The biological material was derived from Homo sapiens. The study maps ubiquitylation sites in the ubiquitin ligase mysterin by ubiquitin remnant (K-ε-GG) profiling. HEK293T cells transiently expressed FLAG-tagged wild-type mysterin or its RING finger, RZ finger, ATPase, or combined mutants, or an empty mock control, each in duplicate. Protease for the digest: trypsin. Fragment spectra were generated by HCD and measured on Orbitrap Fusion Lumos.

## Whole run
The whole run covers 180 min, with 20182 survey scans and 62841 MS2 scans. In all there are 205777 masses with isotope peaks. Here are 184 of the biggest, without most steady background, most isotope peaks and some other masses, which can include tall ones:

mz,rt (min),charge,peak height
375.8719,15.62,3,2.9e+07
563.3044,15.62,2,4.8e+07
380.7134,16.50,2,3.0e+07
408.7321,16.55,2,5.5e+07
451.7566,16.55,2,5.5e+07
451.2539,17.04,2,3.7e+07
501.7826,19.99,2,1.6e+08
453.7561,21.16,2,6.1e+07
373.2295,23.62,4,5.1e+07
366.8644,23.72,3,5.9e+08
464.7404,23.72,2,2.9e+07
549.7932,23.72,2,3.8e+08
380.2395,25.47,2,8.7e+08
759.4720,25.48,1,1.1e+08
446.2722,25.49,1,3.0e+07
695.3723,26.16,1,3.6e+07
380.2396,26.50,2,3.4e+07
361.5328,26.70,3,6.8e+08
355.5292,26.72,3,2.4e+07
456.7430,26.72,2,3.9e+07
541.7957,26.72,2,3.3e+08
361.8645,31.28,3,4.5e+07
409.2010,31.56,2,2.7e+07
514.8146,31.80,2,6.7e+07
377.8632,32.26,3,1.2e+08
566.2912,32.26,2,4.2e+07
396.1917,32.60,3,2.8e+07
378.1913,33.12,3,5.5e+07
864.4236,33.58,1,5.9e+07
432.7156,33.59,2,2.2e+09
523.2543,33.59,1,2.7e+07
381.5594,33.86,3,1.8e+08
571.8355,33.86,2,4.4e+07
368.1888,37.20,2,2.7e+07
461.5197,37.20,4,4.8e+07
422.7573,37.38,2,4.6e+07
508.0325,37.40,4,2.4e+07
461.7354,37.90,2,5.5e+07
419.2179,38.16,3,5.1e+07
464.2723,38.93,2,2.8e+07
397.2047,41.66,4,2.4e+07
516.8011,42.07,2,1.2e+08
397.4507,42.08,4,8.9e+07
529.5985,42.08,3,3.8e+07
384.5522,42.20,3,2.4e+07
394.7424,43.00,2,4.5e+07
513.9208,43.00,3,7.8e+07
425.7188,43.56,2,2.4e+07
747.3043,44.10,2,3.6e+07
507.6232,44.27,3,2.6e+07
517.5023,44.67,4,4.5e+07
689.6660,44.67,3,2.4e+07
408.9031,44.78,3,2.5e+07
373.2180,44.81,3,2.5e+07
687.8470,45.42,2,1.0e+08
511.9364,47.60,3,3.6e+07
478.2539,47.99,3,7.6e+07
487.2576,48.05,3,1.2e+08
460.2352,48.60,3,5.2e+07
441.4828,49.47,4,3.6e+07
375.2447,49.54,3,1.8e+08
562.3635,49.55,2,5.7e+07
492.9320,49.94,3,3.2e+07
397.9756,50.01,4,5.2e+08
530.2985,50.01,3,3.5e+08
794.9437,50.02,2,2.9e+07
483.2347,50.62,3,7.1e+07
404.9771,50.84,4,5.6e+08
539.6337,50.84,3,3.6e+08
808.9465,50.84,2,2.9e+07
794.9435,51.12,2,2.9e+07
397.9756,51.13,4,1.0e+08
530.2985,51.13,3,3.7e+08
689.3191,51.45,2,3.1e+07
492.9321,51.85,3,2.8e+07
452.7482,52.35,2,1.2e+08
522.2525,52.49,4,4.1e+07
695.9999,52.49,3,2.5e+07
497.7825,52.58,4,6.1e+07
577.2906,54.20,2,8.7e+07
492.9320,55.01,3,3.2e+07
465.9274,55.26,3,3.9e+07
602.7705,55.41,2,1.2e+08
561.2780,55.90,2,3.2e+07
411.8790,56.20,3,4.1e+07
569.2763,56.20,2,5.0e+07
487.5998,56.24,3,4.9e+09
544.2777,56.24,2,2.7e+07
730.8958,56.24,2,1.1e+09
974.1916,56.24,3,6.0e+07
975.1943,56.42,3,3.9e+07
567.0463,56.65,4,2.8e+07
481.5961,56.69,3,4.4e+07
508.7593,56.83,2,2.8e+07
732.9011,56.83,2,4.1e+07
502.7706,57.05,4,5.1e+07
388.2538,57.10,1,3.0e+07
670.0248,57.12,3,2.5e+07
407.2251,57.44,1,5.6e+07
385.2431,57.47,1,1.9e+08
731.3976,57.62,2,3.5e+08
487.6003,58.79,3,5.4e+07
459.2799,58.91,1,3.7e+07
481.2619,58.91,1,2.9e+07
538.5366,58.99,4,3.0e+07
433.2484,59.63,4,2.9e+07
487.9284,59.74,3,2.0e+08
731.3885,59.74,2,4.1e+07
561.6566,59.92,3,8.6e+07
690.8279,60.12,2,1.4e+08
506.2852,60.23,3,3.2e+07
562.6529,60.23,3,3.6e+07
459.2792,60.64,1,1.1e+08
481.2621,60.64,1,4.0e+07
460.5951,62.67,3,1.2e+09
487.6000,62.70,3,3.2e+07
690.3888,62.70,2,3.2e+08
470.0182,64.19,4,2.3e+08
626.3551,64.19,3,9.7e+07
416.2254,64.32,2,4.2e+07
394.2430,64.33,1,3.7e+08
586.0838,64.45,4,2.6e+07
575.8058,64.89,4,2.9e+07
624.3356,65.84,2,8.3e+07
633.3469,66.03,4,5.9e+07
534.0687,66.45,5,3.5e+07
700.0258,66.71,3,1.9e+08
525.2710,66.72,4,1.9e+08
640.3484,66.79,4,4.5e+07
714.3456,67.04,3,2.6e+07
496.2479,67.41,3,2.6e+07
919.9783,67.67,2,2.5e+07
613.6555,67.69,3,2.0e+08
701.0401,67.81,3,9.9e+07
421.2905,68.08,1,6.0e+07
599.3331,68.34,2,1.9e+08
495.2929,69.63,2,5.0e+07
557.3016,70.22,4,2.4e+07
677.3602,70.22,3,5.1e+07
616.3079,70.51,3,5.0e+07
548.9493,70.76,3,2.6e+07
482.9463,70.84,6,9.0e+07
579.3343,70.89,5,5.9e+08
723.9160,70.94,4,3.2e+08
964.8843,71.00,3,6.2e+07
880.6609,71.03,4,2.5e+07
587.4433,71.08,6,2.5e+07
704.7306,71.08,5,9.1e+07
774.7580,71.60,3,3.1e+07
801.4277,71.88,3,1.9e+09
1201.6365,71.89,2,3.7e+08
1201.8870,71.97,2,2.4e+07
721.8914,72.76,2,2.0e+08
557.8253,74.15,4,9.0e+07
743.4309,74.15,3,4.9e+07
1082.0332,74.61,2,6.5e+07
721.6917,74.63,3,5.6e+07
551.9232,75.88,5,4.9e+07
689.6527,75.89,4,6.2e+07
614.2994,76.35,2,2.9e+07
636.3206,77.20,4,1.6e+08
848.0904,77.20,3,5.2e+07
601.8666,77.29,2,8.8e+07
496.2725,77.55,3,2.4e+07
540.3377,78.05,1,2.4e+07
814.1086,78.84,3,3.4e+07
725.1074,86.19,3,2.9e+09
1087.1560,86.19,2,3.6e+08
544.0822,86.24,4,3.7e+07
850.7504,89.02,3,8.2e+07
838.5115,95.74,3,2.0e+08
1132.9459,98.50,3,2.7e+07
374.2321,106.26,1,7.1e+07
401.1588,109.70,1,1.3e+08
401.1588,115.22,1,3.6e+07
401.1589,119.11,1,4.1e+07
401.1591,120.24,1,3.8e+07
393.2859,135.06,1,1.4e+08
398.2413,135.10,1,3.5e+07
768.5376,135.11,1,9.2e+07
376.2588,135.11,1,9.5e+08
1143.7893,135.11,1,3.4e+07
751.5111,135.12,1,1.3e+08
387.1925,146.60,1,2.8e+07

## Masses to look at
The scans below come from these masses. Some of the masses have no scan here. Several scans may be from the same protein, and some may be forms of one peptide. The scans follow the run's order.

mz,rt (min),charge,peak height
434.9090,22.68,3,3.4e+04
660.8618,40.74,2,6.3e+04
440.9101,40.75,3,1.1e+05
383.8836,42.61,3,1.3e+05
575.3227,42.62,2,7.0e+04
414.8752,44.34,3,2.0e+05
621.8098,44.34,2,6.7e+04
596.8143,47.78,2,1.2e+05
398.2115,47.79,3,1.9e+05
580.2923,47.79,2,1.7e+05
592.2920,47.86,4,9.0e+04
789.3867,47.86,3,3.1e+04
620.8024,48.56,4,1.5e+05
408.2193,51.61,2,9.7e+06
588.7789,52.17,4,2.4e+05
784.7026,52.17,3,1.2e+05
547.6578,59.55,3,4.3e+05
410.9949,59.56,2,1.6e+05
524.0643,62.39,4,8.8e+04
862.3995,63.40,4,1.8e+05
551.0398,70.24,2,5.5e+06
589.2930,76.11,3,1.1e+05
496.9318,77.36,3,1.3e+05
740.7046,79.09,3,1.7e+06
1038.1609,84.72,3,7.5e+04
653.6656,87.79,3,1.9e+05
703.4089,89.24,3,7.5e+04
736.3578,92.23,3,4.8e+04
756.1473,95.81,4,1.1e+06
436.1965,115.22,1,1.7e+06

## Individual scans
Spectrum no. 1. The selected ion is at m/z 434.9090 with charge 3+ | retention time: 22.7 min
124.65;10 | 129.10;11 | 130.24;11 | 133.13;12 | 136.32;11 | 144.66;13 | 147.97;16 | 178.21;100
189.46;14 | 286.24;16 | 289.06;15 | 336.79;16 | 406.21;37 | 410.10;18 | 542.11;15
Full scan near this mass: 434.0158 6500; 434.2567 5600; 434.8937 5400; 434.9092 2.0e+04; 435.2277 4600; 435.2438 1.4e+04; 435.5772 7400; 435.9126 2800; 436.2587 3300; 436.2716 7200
Putative IDs:
  KK[+114.0429]QEGIVGSSR - 35%
  K[+114.0429]KQEGIVGSSR - 25%
Too few site-determining ions to place the modification firmly.
Interpreted peaks (best match): 406.21 -> y4

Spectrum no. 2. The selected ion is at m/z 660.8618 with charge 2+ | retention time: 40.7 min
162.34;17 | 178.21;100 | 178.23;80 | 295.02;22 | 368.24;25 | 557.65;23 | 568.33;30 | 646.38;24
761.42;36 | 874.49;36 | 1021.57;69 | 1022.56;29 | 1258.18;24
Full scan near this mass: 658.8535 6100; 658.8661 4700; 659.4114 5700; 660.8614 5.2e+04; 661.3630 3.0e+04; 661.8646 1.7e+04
Putative IDs:
  GEIFLDEK[+114.0429]KK - 45%
  GEIFLDEKK[+114.0429]K - 40%
Too few site-determining ions to place the modification firmly.
Interpreted peaks (best match): 646.38 -> y4; 761.42 -> y5; 874.49 -> y6; 1021.57 -> y7

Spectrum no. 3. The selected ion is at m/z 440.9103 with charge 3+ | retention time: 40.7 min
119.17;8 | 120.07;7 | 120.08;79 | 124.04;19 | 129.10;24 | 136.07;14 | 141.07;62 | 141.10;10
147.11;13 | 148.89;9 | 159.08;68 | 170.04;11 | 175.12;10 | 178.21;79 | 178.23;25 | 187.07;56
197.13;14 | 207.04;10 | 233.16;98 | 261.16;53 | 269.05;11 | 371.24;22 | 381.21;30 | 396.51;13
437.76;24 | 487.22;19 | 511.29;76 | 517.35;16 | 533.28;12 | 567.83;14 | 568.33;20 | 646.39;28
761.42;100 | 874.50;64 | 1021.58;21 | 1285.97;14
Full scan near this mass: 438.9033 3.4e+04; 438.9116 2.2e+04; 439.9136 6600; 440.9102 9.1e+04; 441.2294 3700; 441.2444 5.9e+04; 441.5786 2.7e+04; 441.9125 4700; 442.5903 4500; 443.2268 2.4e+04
Putative IDs:
  GEIFLDEKK[+114.0429]K - 85%
  GEIFLDEK[+114.0429]KK - 15%
Too few site-determining ions to place the modification firmly.
Interpreted peaks (best match): 120.08 -> Imm-F; 129.10 -> y1-H2O; 147.11 -> y1; 159.08 -> a2; 187.07 -> b2; 233.16 -> int. IF-CO; 261.16 -> int. IF; 371.24 -> y2-H2O; 381.21 -> y5 2+; 437.76 -> y6 2+; 511.29 -> y7 2+; 517.35 -> y3; 567.83 -> y8 2+; 646.39 -> y4; 761.42 -> y5; 874.50 -> y6; 1021.58 -> y7

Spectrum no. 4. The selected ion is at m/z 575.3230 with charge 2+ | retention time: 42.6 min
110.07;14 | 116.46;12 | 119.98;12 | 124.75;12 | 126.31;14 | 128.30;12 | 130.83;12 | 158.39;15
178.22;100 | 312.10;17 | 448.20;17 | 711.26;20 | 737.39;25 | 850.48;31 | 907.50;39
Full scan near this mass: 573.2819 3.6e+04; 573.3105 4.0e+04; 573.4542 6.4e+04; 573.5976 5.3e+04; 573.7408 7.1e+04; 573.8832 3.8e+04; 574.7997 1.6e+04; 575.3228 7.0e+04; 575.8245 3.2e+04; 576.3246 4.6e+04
Putative IDs:
  K[+114.0429]GLAYIQSR - 90%
Interpreted peaks: 737.39 -> y6; 850.48 -> y7; 907.50 -> y8

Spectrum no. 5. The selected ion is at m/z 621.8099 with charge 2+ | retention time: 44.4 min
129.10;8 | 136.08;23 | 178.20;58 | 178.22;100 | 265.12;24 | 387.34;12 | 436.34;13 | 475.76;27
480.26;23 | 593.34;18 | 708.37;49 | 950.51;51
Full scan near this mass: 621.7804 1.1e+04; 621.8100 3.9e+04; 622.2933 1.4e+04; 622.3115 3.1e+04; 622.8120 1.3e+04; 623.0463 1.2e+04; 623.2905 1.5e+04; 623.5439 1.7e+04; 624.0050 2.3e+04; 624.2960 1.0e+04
Putative IDs:
  YEK[+114.0429]DIAAYR - 99%
Interpreted peaks: 136.08 -> Imm-Y; 265.12 -> a2; 475.76 -> y7 2+; 480.26 -> y4; 708.37 -> y6; 950.51 -> y7

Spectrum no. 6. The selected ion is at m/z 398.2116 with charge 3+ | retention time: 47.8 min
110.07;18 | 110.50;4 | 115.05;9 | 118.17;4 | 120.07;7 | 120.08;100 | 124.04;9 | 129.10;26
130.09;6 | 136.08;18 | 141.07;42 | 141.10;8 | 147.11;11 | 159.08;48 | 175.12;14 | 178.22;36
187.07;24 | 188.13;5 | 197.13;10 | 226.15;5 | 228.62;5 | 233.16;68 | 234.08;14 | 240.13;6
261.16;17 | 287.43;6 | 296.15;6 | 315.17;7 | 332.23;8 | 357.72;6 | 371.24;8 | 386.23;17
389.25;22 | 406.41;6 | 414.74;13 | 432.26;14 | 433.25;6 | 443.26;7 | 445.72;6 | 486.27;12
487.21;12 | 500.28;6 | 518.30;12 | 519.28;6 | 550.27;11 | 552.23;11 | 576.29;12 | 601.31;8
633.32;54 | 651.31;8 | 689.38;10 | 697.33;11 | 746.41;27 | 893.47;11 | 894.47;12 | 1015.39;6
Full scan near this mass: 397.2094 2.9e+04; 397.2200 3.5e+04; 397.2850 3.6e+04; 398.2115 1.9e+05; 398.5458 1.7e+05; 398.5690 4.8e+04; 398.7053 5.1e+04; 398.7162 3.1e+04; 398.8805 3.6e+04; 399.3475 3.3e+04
Against scan 3, this peptide measures about 128.10 Da lighter. Shared peaks include that scan's b2 and y1. Moved by the same mass: that scan's y3 to 389.25 (y2 here), y4 to 518.30 (y3 here), y5 to 633.32 (y4 here), y6 to 746.41 (y5 here), y7 to 893.47 (y6 here).
Putative IDs:
  GEIFLDEK[+114.0429]K - 99%
Interpreted peaks: 120.08 -> Imm-F; 129.10 -> y1-H2O; 130.09 -> y1-NH3; 147.11 -> y1; 159.08 -> a2; 187.07 -> b2; 371.24 -> y2-H2O; 389.25 -> y2; 487.21 -> int. DEK[+114.0429]; 500.28 -> y3-H2O; 518.30 -> y3; 633.32 -> y4; 746.41 -> y5; 893.47 -> y6; 894.47 -> y6 isotope

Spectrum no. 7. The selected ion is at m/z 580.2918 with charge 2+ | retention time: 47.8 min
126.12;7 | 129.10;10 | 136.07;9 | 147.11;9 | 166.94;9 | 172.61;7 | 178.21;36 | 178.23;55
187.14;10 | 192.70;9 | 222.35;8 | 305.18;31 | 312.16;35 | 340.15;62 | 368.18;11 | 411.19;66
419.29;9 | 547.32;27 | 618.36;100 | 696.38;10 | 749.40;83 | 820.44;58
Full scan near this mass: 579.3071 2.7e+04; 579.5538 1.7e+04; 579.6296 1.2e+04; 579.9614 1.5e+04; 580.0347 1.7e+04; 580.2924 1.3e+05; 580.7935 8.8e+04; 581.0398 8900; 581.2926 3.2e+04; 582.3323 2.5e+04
Putative IDs:
  [-17.0265]-QDIAMAK[+114.0429]SAK - 99%
Interpreted peaks: 129.10 -> y1-H2O; 147.11 -> y1; 305.18 -> y3; 312.16 -> a3; 340.15 -> b3; 411.19 -> b4; 547.32 -> y4; 618.36 -> y5; 749.40 -> y6; 820.44 -> y7

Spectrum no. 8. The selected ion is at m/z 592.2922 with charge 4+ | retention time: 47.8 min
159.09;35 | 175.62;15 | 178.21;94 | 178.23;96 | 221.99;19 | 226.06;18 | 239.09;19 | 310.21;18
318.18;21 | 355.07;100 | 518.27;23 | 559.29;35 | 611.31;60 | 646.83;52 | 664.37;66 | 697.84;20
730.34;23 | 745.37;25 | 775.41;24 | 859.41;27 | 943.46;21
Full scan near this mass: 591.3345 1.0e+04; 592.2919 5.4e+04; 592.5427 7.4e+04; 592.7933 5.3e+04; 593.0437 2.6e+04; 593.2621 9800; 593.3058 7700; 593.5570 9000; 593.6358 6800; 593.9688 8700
Putative IDs:
  KLGEMWNNTAADDKQPYEKK - 90%
Interpreted peaks: 159.09 -> Imm-W; 518.27 -> y8 2+; 559.29 -> b5; 611.31 -> y10 2+; 646.83 -> y11 2+; 664.37 -> y5; 745.37 -> b6; 775.41 -> y6-NH3; 859.41 -> b7

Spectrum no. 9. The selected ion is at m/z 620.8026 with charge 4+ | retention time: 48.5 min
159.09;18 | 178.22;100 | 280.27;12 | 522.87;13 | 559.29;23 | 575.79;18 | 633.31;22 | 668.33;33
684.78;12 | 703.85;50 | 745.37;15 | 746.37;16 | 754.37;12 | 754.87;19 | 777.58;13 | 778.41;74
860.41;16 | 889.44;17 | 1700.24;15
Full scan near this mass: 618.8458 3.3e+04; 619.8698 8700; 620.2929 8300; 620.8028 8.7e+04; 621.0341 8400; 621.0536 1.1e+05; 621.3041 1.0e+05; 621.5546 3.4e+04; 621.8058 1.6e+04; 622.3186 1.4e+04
Against scan 8, this peptide measures about 114.04 Da heavier. The peaks in common include scan 8's b5 and b6. Moved by the same mass, divided by the ion's charge: scan 8's y5 to 778.41, y10 2+ to 668.33, y11 2+ to 703.85.
Putative IDs:
  KLGEMWNNTAADDKQPYEK[+114.0429]K - 70%
  KLGEMWNNTAADDKQPYEKK[+114.0429] - 15%
Too few site-determining ions to place the modification firmly.
Interpreted peaks (best match): 159.09 -> Imm-W; 559.29 -> b5; 668.33 -> y10 2+; 703.85 -> y11 2+; 745.37 -> b6; 754.37 -> y12 2+; 754.87 -> y12 2+ isotope; 778.41 -> y5; 889.44 -> y6-NH3

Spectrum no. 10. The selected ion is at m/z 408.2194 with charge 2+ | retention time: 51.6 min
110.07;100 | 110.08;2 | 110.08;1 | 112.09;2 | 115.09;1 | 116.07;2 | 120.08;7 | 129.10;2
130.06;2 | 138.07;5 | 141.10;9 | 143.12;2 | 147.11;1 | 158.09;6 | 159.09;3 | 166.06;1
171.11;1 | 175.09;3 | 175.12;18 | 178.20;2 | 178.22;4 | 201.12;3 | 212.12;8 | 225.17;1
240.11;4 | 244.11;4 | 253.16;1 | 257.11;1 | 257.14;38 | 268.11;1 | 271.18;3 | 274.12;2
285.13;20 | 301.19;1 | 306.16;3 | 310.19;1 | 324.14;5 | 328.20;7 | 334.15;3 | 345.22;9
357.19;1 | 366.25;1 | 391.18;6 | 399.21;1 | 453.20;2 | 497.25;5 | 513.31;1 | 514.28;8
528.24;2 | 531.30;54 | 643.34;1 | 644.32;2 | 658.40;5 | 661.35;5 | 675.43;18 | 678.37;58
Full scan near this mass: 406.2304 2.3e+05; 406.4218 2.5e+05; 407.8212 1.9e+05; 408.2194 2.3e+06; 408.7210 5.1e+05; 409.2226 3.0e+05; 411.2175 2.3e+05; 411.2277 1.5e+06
Putative IDs: no reliable match

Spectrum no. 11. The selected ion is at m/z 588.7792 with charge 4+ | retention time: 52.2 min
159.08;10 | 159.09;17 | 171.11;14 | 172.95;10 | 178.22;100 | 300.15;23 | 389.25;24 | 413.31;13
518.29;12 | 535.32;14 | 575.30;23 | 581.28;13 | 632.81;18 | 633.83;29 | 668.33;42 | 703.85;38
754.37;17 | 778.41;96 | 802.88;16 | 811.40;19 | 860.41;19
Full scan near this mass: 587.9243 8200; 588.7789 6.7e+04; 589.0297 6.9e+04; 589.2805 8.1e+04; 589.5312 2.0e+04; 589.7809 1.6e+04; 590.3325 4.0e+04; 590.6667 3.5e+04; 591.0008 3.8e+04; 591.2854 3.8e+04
Putative IDs:
  LGEMWNNTAADDKQPYEK[+114.0429]K - 90%
  LGEMWNNTAADDKQPYEKK[+114.0429] - 10%
Too few site-determining ions to place the modification firmly.
Interpreted peaks (best match): 159.09 -> Imm-W; 171.11 -> b2; 300.15 -> b3; 389.25 -> y2; 518.29 -> y3; 575.30 -> y8 2+; 632.81 -> y9 2+; 668.33 -> y10 2+; 703.85 -> y11 2+; 754.37 -> y12 2+; 778.41 -> y5; 802.88 -> y13-NH3 2+; 811.40 -> y13 2+

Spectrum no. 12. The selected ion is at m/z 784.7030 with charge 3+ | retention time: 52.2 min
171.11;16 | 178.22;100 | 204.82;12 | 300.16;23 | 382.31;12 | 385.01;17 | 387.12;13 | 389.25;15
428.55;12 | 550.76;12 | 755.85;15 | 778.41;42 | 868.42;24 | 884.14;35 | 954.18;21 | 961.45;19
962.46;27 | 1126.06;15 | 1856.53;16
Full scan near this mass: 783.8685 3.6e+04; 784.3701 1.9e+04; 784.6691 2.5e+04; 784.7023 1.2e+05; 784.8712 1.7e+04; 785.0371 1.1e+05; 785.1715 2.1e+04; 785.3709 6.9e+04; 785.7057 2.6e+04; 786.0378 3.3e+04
The same neutral mass as scan 11, in a different charge state and at about the same time. The peaks in common include scan 11's b2, b3, y2 and y5.
Putative IDs:
  LGEMWNNTAADDKQPYEK[+114.0429]K - 85%
Interpreted peaks: 171.11 -> b2; 300.16 -> b3; 389.25 -> y2; 778.41 -> y5; 868.42 -> y14 2+; 961.45 -> y15 2+

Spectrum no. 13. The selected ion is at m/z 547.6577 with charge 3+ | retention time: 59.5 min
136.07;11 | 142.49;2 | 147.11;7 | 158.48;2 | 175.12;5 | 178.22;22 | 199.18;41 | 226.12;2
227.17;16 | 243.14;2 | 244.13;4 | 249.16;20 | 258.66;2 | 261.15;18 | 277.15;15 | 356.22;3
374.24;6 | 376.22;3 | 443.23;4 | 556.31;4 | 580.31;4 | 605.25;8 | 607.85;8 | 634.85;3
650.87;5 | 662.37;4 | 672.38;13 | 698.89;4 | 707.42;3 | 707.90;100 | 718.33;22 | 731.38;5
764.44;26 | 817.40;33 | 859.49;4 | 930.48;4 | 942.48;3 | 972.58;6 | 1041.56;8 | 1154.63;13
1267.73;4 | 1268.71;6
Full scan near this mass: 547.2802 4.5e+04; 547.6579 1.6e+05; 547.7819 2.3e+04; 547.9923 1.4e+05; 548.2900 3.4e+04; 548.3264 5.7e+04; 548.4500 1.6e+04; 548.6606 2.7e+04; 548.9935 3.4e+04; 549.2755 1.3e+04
Putative IDs:
  LLAEK[+114.0429]LKEEVINK - 99%
Interpreted peaks: 147.11 -> y1; 199.18 -> a2; 227.17 -> b2; 243.14 -> y2-H2O; 244.13 -> y2-NH3; 261.15 -> y2; 356.22 -> y3-H2O; 374.24 -> y3; 607.85 -> y9 2+; 672.38 -> y10 2+; 698.89 -> y11-H2O 2+; 707.90 -> y11 2+; 731.38 -> y6; 764.44 -> y12 2+; 859.49 -> y7; 972.58 -> y8; 1267.73 -> b10

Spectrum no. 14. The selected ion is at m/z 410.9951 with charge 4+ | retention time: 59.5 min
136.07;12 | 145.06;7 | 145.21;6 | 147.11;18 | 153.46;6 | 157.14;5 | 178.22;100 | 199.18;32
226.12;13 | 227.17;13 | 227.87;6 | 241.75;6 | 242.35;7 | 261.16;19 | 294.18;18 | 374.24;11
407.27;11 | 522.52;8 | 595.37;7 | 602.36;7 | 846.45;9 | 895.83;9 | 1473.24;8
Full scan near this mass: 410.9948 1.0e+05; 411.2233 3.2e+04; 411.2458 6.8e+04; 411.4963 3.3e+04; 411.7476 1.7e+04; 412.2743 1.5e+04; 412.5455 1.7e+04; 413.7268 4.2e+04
Putative IDs:
  LLAEKLK[+114.0429]EEVINK - 50%
  LLAEK[+114.0429]LKEEVINK - 40%
Too few site-determining ions to place the modification firmly.
Interpreted peaks (best match): 147.11 -> y1; 199.18 -> a2; 227.17 -> b2; 261.16 -> y2; 374.24 -> y3; 602.36 -> y5

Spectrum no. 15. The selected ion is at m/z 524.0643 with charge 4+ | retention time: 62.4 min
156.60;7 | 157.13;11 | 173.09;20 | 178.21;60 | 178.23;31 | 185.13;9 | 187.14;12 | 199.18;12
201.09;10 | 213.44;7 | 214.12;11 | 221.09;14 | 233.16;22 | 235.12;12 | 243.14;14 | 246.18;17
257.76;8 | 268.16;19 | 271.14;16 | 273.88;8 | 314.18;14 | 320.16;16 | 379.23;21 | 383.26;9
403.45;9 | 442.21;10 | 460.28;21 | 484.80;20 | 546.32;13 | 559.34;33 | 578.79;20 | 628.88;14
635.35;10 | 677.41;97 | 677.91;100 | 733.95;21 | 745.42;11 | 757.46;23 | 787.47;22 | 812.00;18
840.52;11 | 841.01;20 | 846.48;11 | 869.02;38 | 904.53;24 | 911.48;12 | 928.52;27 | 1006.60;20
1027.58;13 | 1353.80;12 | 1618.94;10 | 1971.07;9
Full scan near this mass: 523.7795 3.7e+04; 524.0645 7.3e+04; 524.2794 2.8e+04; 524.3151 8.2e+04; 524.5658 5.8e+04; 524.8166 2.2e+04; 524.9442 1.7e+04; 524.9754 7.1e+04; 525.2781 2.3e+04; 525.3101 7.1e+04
Putative IDs: unassigned

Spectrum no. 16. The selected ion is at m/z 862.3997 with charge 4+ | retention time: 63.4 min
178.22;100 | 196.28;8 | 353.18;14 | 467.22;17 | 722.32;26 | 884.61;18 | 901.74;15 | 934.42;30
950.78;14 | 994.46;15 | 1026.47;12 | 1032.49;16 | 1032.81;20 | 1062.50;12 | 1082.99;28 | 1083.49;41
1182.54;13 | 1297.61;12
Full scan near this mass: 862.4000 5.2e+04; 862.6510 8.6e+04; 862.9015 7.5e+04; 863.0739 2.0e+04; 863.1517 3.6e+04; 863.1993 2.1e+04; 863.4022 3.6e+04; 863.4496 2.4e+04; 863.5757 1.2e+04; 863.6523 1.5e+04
Putative IDs:
  [-17.0265]-QIQNMEQK[+114.0429]GKPTGEVEEMTEKPEMTAEEK - 30%
  [-17.0265]-QIQNMEQKGK[+114.0429]PTGEVEEMTEKPEMTAEEK - 30%
Too few site-determining ions to place the modification firmly.
Interpreted peaks (best match): 353.18 -> b3; 467.22 -> b4; 722.32 -> y19 3+; 934.42 -> y8; 1062.50 -> y9; 1082.99 -> y19 2+; 1083.49 -> y19 2+ isotope

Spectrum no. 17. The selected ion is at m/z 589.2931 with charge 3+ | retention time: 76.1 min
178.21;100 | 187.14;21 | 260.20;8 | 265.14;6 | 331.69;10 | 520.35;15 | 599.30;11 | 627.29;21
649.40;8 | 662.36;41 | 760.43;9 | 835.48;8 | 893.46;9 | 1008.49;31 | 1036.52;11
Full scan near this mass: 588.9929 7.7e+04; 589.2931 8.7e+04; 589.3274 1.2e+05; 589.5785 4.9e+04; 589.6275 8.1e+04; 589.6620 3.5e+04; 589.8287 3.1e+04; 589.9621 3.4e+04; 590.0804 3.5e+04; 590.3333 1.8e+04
Putative IDs:
  ESK[+114.0429]WIDDEEFLIK - 99%
Interpreted peaks: 187.14 -> y3 2+; 260.20 -> y2; 520.35 -> y4; 627.29 -> b4-H2O; 649.40 -> y5; 760.43 -> y6-H2O; 893.46 -> y7; 1008.49 -> y8

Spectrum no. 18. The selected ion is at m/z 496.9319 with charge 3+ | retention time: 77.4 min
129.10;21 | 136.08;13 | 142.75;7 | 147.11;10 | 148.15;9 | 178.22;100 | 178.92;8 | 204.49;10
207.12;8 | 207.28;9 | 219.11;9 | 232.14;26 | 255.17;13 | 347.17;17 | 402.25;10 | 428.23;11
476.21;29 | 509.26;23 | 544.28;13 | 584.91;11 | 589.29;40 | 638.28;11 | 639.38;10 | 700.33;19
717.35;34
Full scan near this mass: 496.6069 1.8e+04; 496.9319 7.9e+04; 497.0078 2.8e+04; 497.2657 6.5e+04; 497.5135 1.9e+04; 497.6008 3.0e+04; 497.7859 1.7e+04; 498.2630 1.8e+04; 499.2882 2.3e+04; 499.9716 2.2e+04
Putative IDs:
  AFQDLLDQVGGLGR - 65%
Interpreted peaks: 219.11 -> b2; 232.14 -> y2; 347.17 -> b3; 402.25 -> y4

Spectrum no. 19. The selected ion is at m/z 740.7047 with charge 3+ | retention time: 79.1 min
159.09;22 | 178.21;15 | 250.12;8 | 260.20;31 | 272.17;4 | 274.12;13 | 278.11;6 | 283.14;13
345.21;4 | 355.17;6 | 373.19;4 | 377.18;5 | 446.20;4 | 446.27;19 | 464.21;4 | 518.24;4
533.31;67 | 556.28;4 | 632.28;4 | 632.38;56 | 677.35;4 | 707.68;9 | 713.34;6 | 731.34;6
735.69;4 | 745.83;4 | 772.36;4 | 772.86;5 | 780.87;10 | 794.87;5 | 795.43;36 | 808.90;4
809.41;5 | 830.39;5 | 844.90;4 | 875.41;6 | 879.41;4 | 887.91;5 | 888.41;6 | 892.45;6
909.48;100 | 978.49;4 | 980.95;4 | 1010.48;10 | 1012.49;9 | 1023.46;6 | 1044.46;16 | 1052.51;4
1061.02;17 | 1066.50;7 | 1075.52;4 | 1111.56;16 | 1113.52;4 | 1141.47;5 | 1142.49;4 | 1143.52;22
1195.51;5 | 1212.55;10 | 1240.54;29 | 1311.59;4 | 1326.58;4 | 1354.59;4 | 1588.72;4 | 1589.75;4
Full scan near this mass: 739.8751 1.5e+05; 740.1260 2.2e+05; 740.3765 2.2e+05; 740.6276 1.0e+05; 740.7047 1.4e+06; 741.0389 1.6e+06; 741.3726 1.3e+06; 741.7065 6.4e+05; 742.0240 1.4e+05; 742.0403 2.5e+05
Putative IDs: unassigned

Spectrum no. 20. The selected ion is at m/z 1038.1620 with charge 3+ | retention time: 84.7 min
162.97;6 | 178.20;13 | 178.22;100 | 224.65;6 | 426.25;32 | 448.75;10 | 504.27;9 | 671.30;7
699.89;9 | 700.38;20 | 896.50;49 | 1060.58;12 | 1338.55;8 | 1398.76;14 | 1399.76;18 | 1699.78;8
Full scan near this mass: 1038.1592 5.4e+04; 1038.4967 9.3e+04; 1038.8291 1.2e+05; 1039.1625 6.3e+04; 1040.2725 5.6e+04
Putative IDs:
  WSPAYSFSSDSPLDSSPK[+114.0429]YPPLYPPGR - 60%
Interpreted peaks: 426.25 -> y4; 448.75 -> y8 2+; 699.89 -> y11 2+; 896.50 -> y8; 1398.76 -> y11; 1399.76 -> y11 isotope

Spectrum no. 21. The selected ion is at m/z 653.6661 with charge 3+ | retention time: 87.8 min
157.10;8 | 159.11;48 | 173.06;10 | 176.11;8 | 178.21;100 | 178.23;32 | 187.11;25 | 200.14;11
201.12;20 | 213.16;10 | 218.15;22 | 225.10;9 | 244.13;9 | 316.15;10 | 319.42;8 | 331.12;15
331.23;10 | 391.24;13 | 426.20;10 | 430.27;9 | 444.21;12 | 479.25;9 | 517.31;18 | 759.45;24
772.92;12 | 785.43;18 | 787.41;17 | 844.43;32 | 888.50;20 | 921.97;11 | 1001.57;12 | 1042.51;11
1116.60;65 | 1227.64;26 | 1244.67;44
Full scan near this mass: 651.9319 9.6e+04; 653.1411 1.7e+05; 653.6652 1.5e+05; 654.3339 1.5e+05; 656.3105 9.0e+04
Putative IDs:
  GDVGSADIQDLEK[+114.0429]WLAK - 99%
Interpreted peaks: 157.10 -> int. VG; 173.06 -> b2; 200.14 -> y2-H2O; 201.12 -> y2-NH3; 218.15 -> y2; 244.13 -> a3; 331.12 -> int. GSAD; 331.23 -> y3; 517.31 -> y4; 759.45 -> y5; 844.43 -> y14 2+; 888.50 -> y6; 1001.57 -> y7; 1116.60 -> y8; 1227.64 -> y9-NH3; 1244.67 -> y9

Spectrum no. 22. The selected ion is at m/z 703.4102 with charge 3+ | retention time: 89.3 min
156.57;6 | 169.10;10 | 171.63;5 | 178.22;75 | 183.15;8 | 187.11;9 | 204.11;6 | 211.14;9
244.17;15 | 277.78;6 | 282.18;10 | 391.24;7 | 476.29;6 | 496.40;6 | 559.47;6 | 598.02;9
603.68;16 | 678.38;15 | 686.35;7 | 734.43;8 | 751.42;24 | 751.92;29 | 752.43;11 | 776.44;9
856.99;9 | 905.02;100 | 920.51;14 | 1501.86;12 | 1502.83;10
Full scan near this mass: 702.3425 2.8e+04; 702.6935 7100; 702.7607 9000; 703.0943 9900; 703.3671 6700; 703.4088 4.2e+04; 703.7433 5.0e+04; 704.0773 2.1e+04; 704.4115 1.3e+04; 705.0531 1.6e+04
Putative IDs:
  VSLPPIPAVSNIK[+114.0429]SLSFPK - 90%
Interpreted peaks: 169.10 -> b2-H2O; 183.15 -> int. LP-CO; 187.11 -> b2; 211.14 -> int. LP; 244.17 -> y2; 282.18 -> b3-H2O; 391.24 -> y3; 476.29 -> b5-H2O; 603.68 -> y16 3+; 678.38 -> y6; 751.42 -> y13 2+; 751.92 -> y13 2+ isotope; 905.02 -> y16 2+; 920.51 -> y7; 1501.86 -> y13

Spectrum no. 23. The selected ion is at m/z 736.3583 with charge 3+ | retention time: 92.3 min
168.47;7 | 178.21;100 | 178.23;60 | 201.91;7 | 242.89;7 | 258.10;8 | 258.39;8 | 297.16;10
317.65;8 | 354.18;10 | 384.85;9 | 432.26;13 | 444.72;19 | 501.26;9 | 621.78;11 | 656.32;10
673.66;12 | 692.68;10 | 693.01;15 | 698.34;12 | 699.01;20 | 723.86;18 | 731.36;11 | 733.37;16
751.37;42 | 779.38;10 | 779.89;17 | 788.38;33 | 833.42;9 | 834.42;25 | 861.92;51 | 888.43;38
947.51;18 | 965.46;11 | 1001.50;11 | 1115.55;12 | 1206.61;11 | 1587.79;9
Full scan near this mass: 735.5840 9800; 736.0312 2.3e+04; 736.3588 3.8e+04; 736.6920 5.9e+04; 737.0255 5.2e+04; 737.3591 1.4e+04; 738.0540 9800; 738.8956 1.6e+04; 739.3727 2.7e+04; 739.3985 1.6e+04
Putative IDs:
  [+42.0106]-AEK[+114.0429]FESLMNIHGFDLGSR - 90%
Interpreted peaks: 432.26 -> y4; 444.72 -> y8 2+; 501.26 -> y9 2+; 723.86 -> y13 2+; 733.37 -> y7-H2O; 751.37 -> y7; 779.38 -> y14-H2O 2+; 788.38 -> y14 2+; 861.92 -> y15 2+; 888.43 -> y8; 1001.50 -> y9; 1115.55 -> y10

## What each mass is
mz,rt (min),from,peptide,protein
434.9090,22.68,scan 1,KK[+114.0429]QEGIVGSSR (only a guess),"CLCN3, if the peptide is right"
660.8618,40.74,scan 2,GEIFLDEK[+114.0429]KK (site uncertain),PRXL2A
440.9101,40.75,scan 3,GEIFLDEKK[+114.0429]K (site uncertain),PRXL2A
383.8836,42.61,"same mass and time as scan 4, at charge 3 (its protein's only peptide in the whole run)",K[+114.0429]GLAYIQSR,TBC1D23 (rests on one peptide)
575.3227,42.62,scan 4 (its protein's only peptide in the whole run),K[+114.0429]GLAYIQSR,TBC1D23 (rests on one peptide)
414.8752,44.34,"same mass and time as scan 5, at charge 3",YEK[+114.0429]DIAAYR,HMGB1 (or a close relative)
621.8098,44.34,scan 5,YEK[+114.0429]DIAAYR,HMGB1 (or a close relative)
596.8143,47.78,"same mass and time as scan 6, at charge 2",GEIFLDEK[+114.0429]K,PRXL2A
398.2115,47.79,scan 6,GEIFLDEK[+114.0429]K,PRXL2A
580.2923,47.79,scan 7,[-17.0265]-QDIAMAK[+114.0429]SAK,SRPRB
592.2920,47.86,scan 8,KLGEMWNNTAADDKQPYEKK,HMGB1
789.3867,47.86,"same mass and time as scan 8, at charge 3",KLGEMWNNTAADDKQPYEKK,HMGB1
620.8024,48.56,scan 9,KLGEMWNNTAADDKQPYEK[+114.0429]K (site uncertain),HMGB1
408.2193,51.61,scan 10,unlabelled,-
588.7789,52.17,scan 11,LGEMWNNTAADDKQPYEK[+114.0429]K (site uncertain),HMGB1
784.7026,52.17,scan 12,LGEMWNNTAADDKQPYEK[+114.0429]K,HMGB1
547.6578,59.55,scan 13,LLAEK[+114.0429]LKEEVINK,CFAP36
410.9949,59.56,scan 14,LLAEKLK[+114.0429]EEVINK (site uncertain),CFAP36
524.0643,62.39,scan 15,unlabelled,-
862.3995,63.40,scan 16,[-17.0265]-QIQNMEQK[+114.0429]GKPTGEVEEMTEKPEMTAEEK (only a guess),"CFAP36, if the peptide is right"
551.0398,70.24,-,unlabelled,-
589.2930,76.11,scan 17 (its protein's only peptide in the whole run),ESK[+114.0429]WIDDEEFLIK,PI4K2B (rests on one peptide)
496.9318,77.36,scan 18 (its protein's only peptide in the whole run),AFQDLLDQVGGLGR (uncertain),"SLC22A25, if the peptide is right (rests on one peptide)"
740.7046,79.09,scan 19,unlabelled,-
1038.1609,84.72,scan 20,WSPAYSFSSDSPLDSSPK[+114.0429]YPPLYPPGR (uncertain),"DAGLB, if the peptide is right"
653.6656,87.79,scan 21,GDVGSADIQDLEK[+114.0429]WLAK,SRPRB
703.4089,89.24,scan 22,VSLPPIPAVSNIK[+114.0429]SLSFPK,UBAP1
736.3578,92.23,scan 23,[+42.0106]-AEK[+114.0429]FESLMNIHGFDLGSR,MAPK6
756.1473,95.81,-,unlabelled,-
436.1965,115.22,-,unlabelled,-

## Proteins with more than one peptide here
- Scans 2, 3 and 6: 2 peptides of Peroxiredoxin-like 2A (PRXL2A, Q9BRX8). These scans cover residues 130-139 of its 229 residues.
- Scans 5, 8, 9, 11 and 12: 3 peptides of High mobility group protein B1 (HMGB1, P09429). These scans cover residues 128-147 and 155-163 of its 215 residues. 1 of the peptides could also come from a close relative.
- Scans 7 and 21: 2 peptides of Signal recognition particle receptor subunit beta (SRPRB, Q9Y5M8). These scans cover residues 182-191 and 253-269 of its 271 residues.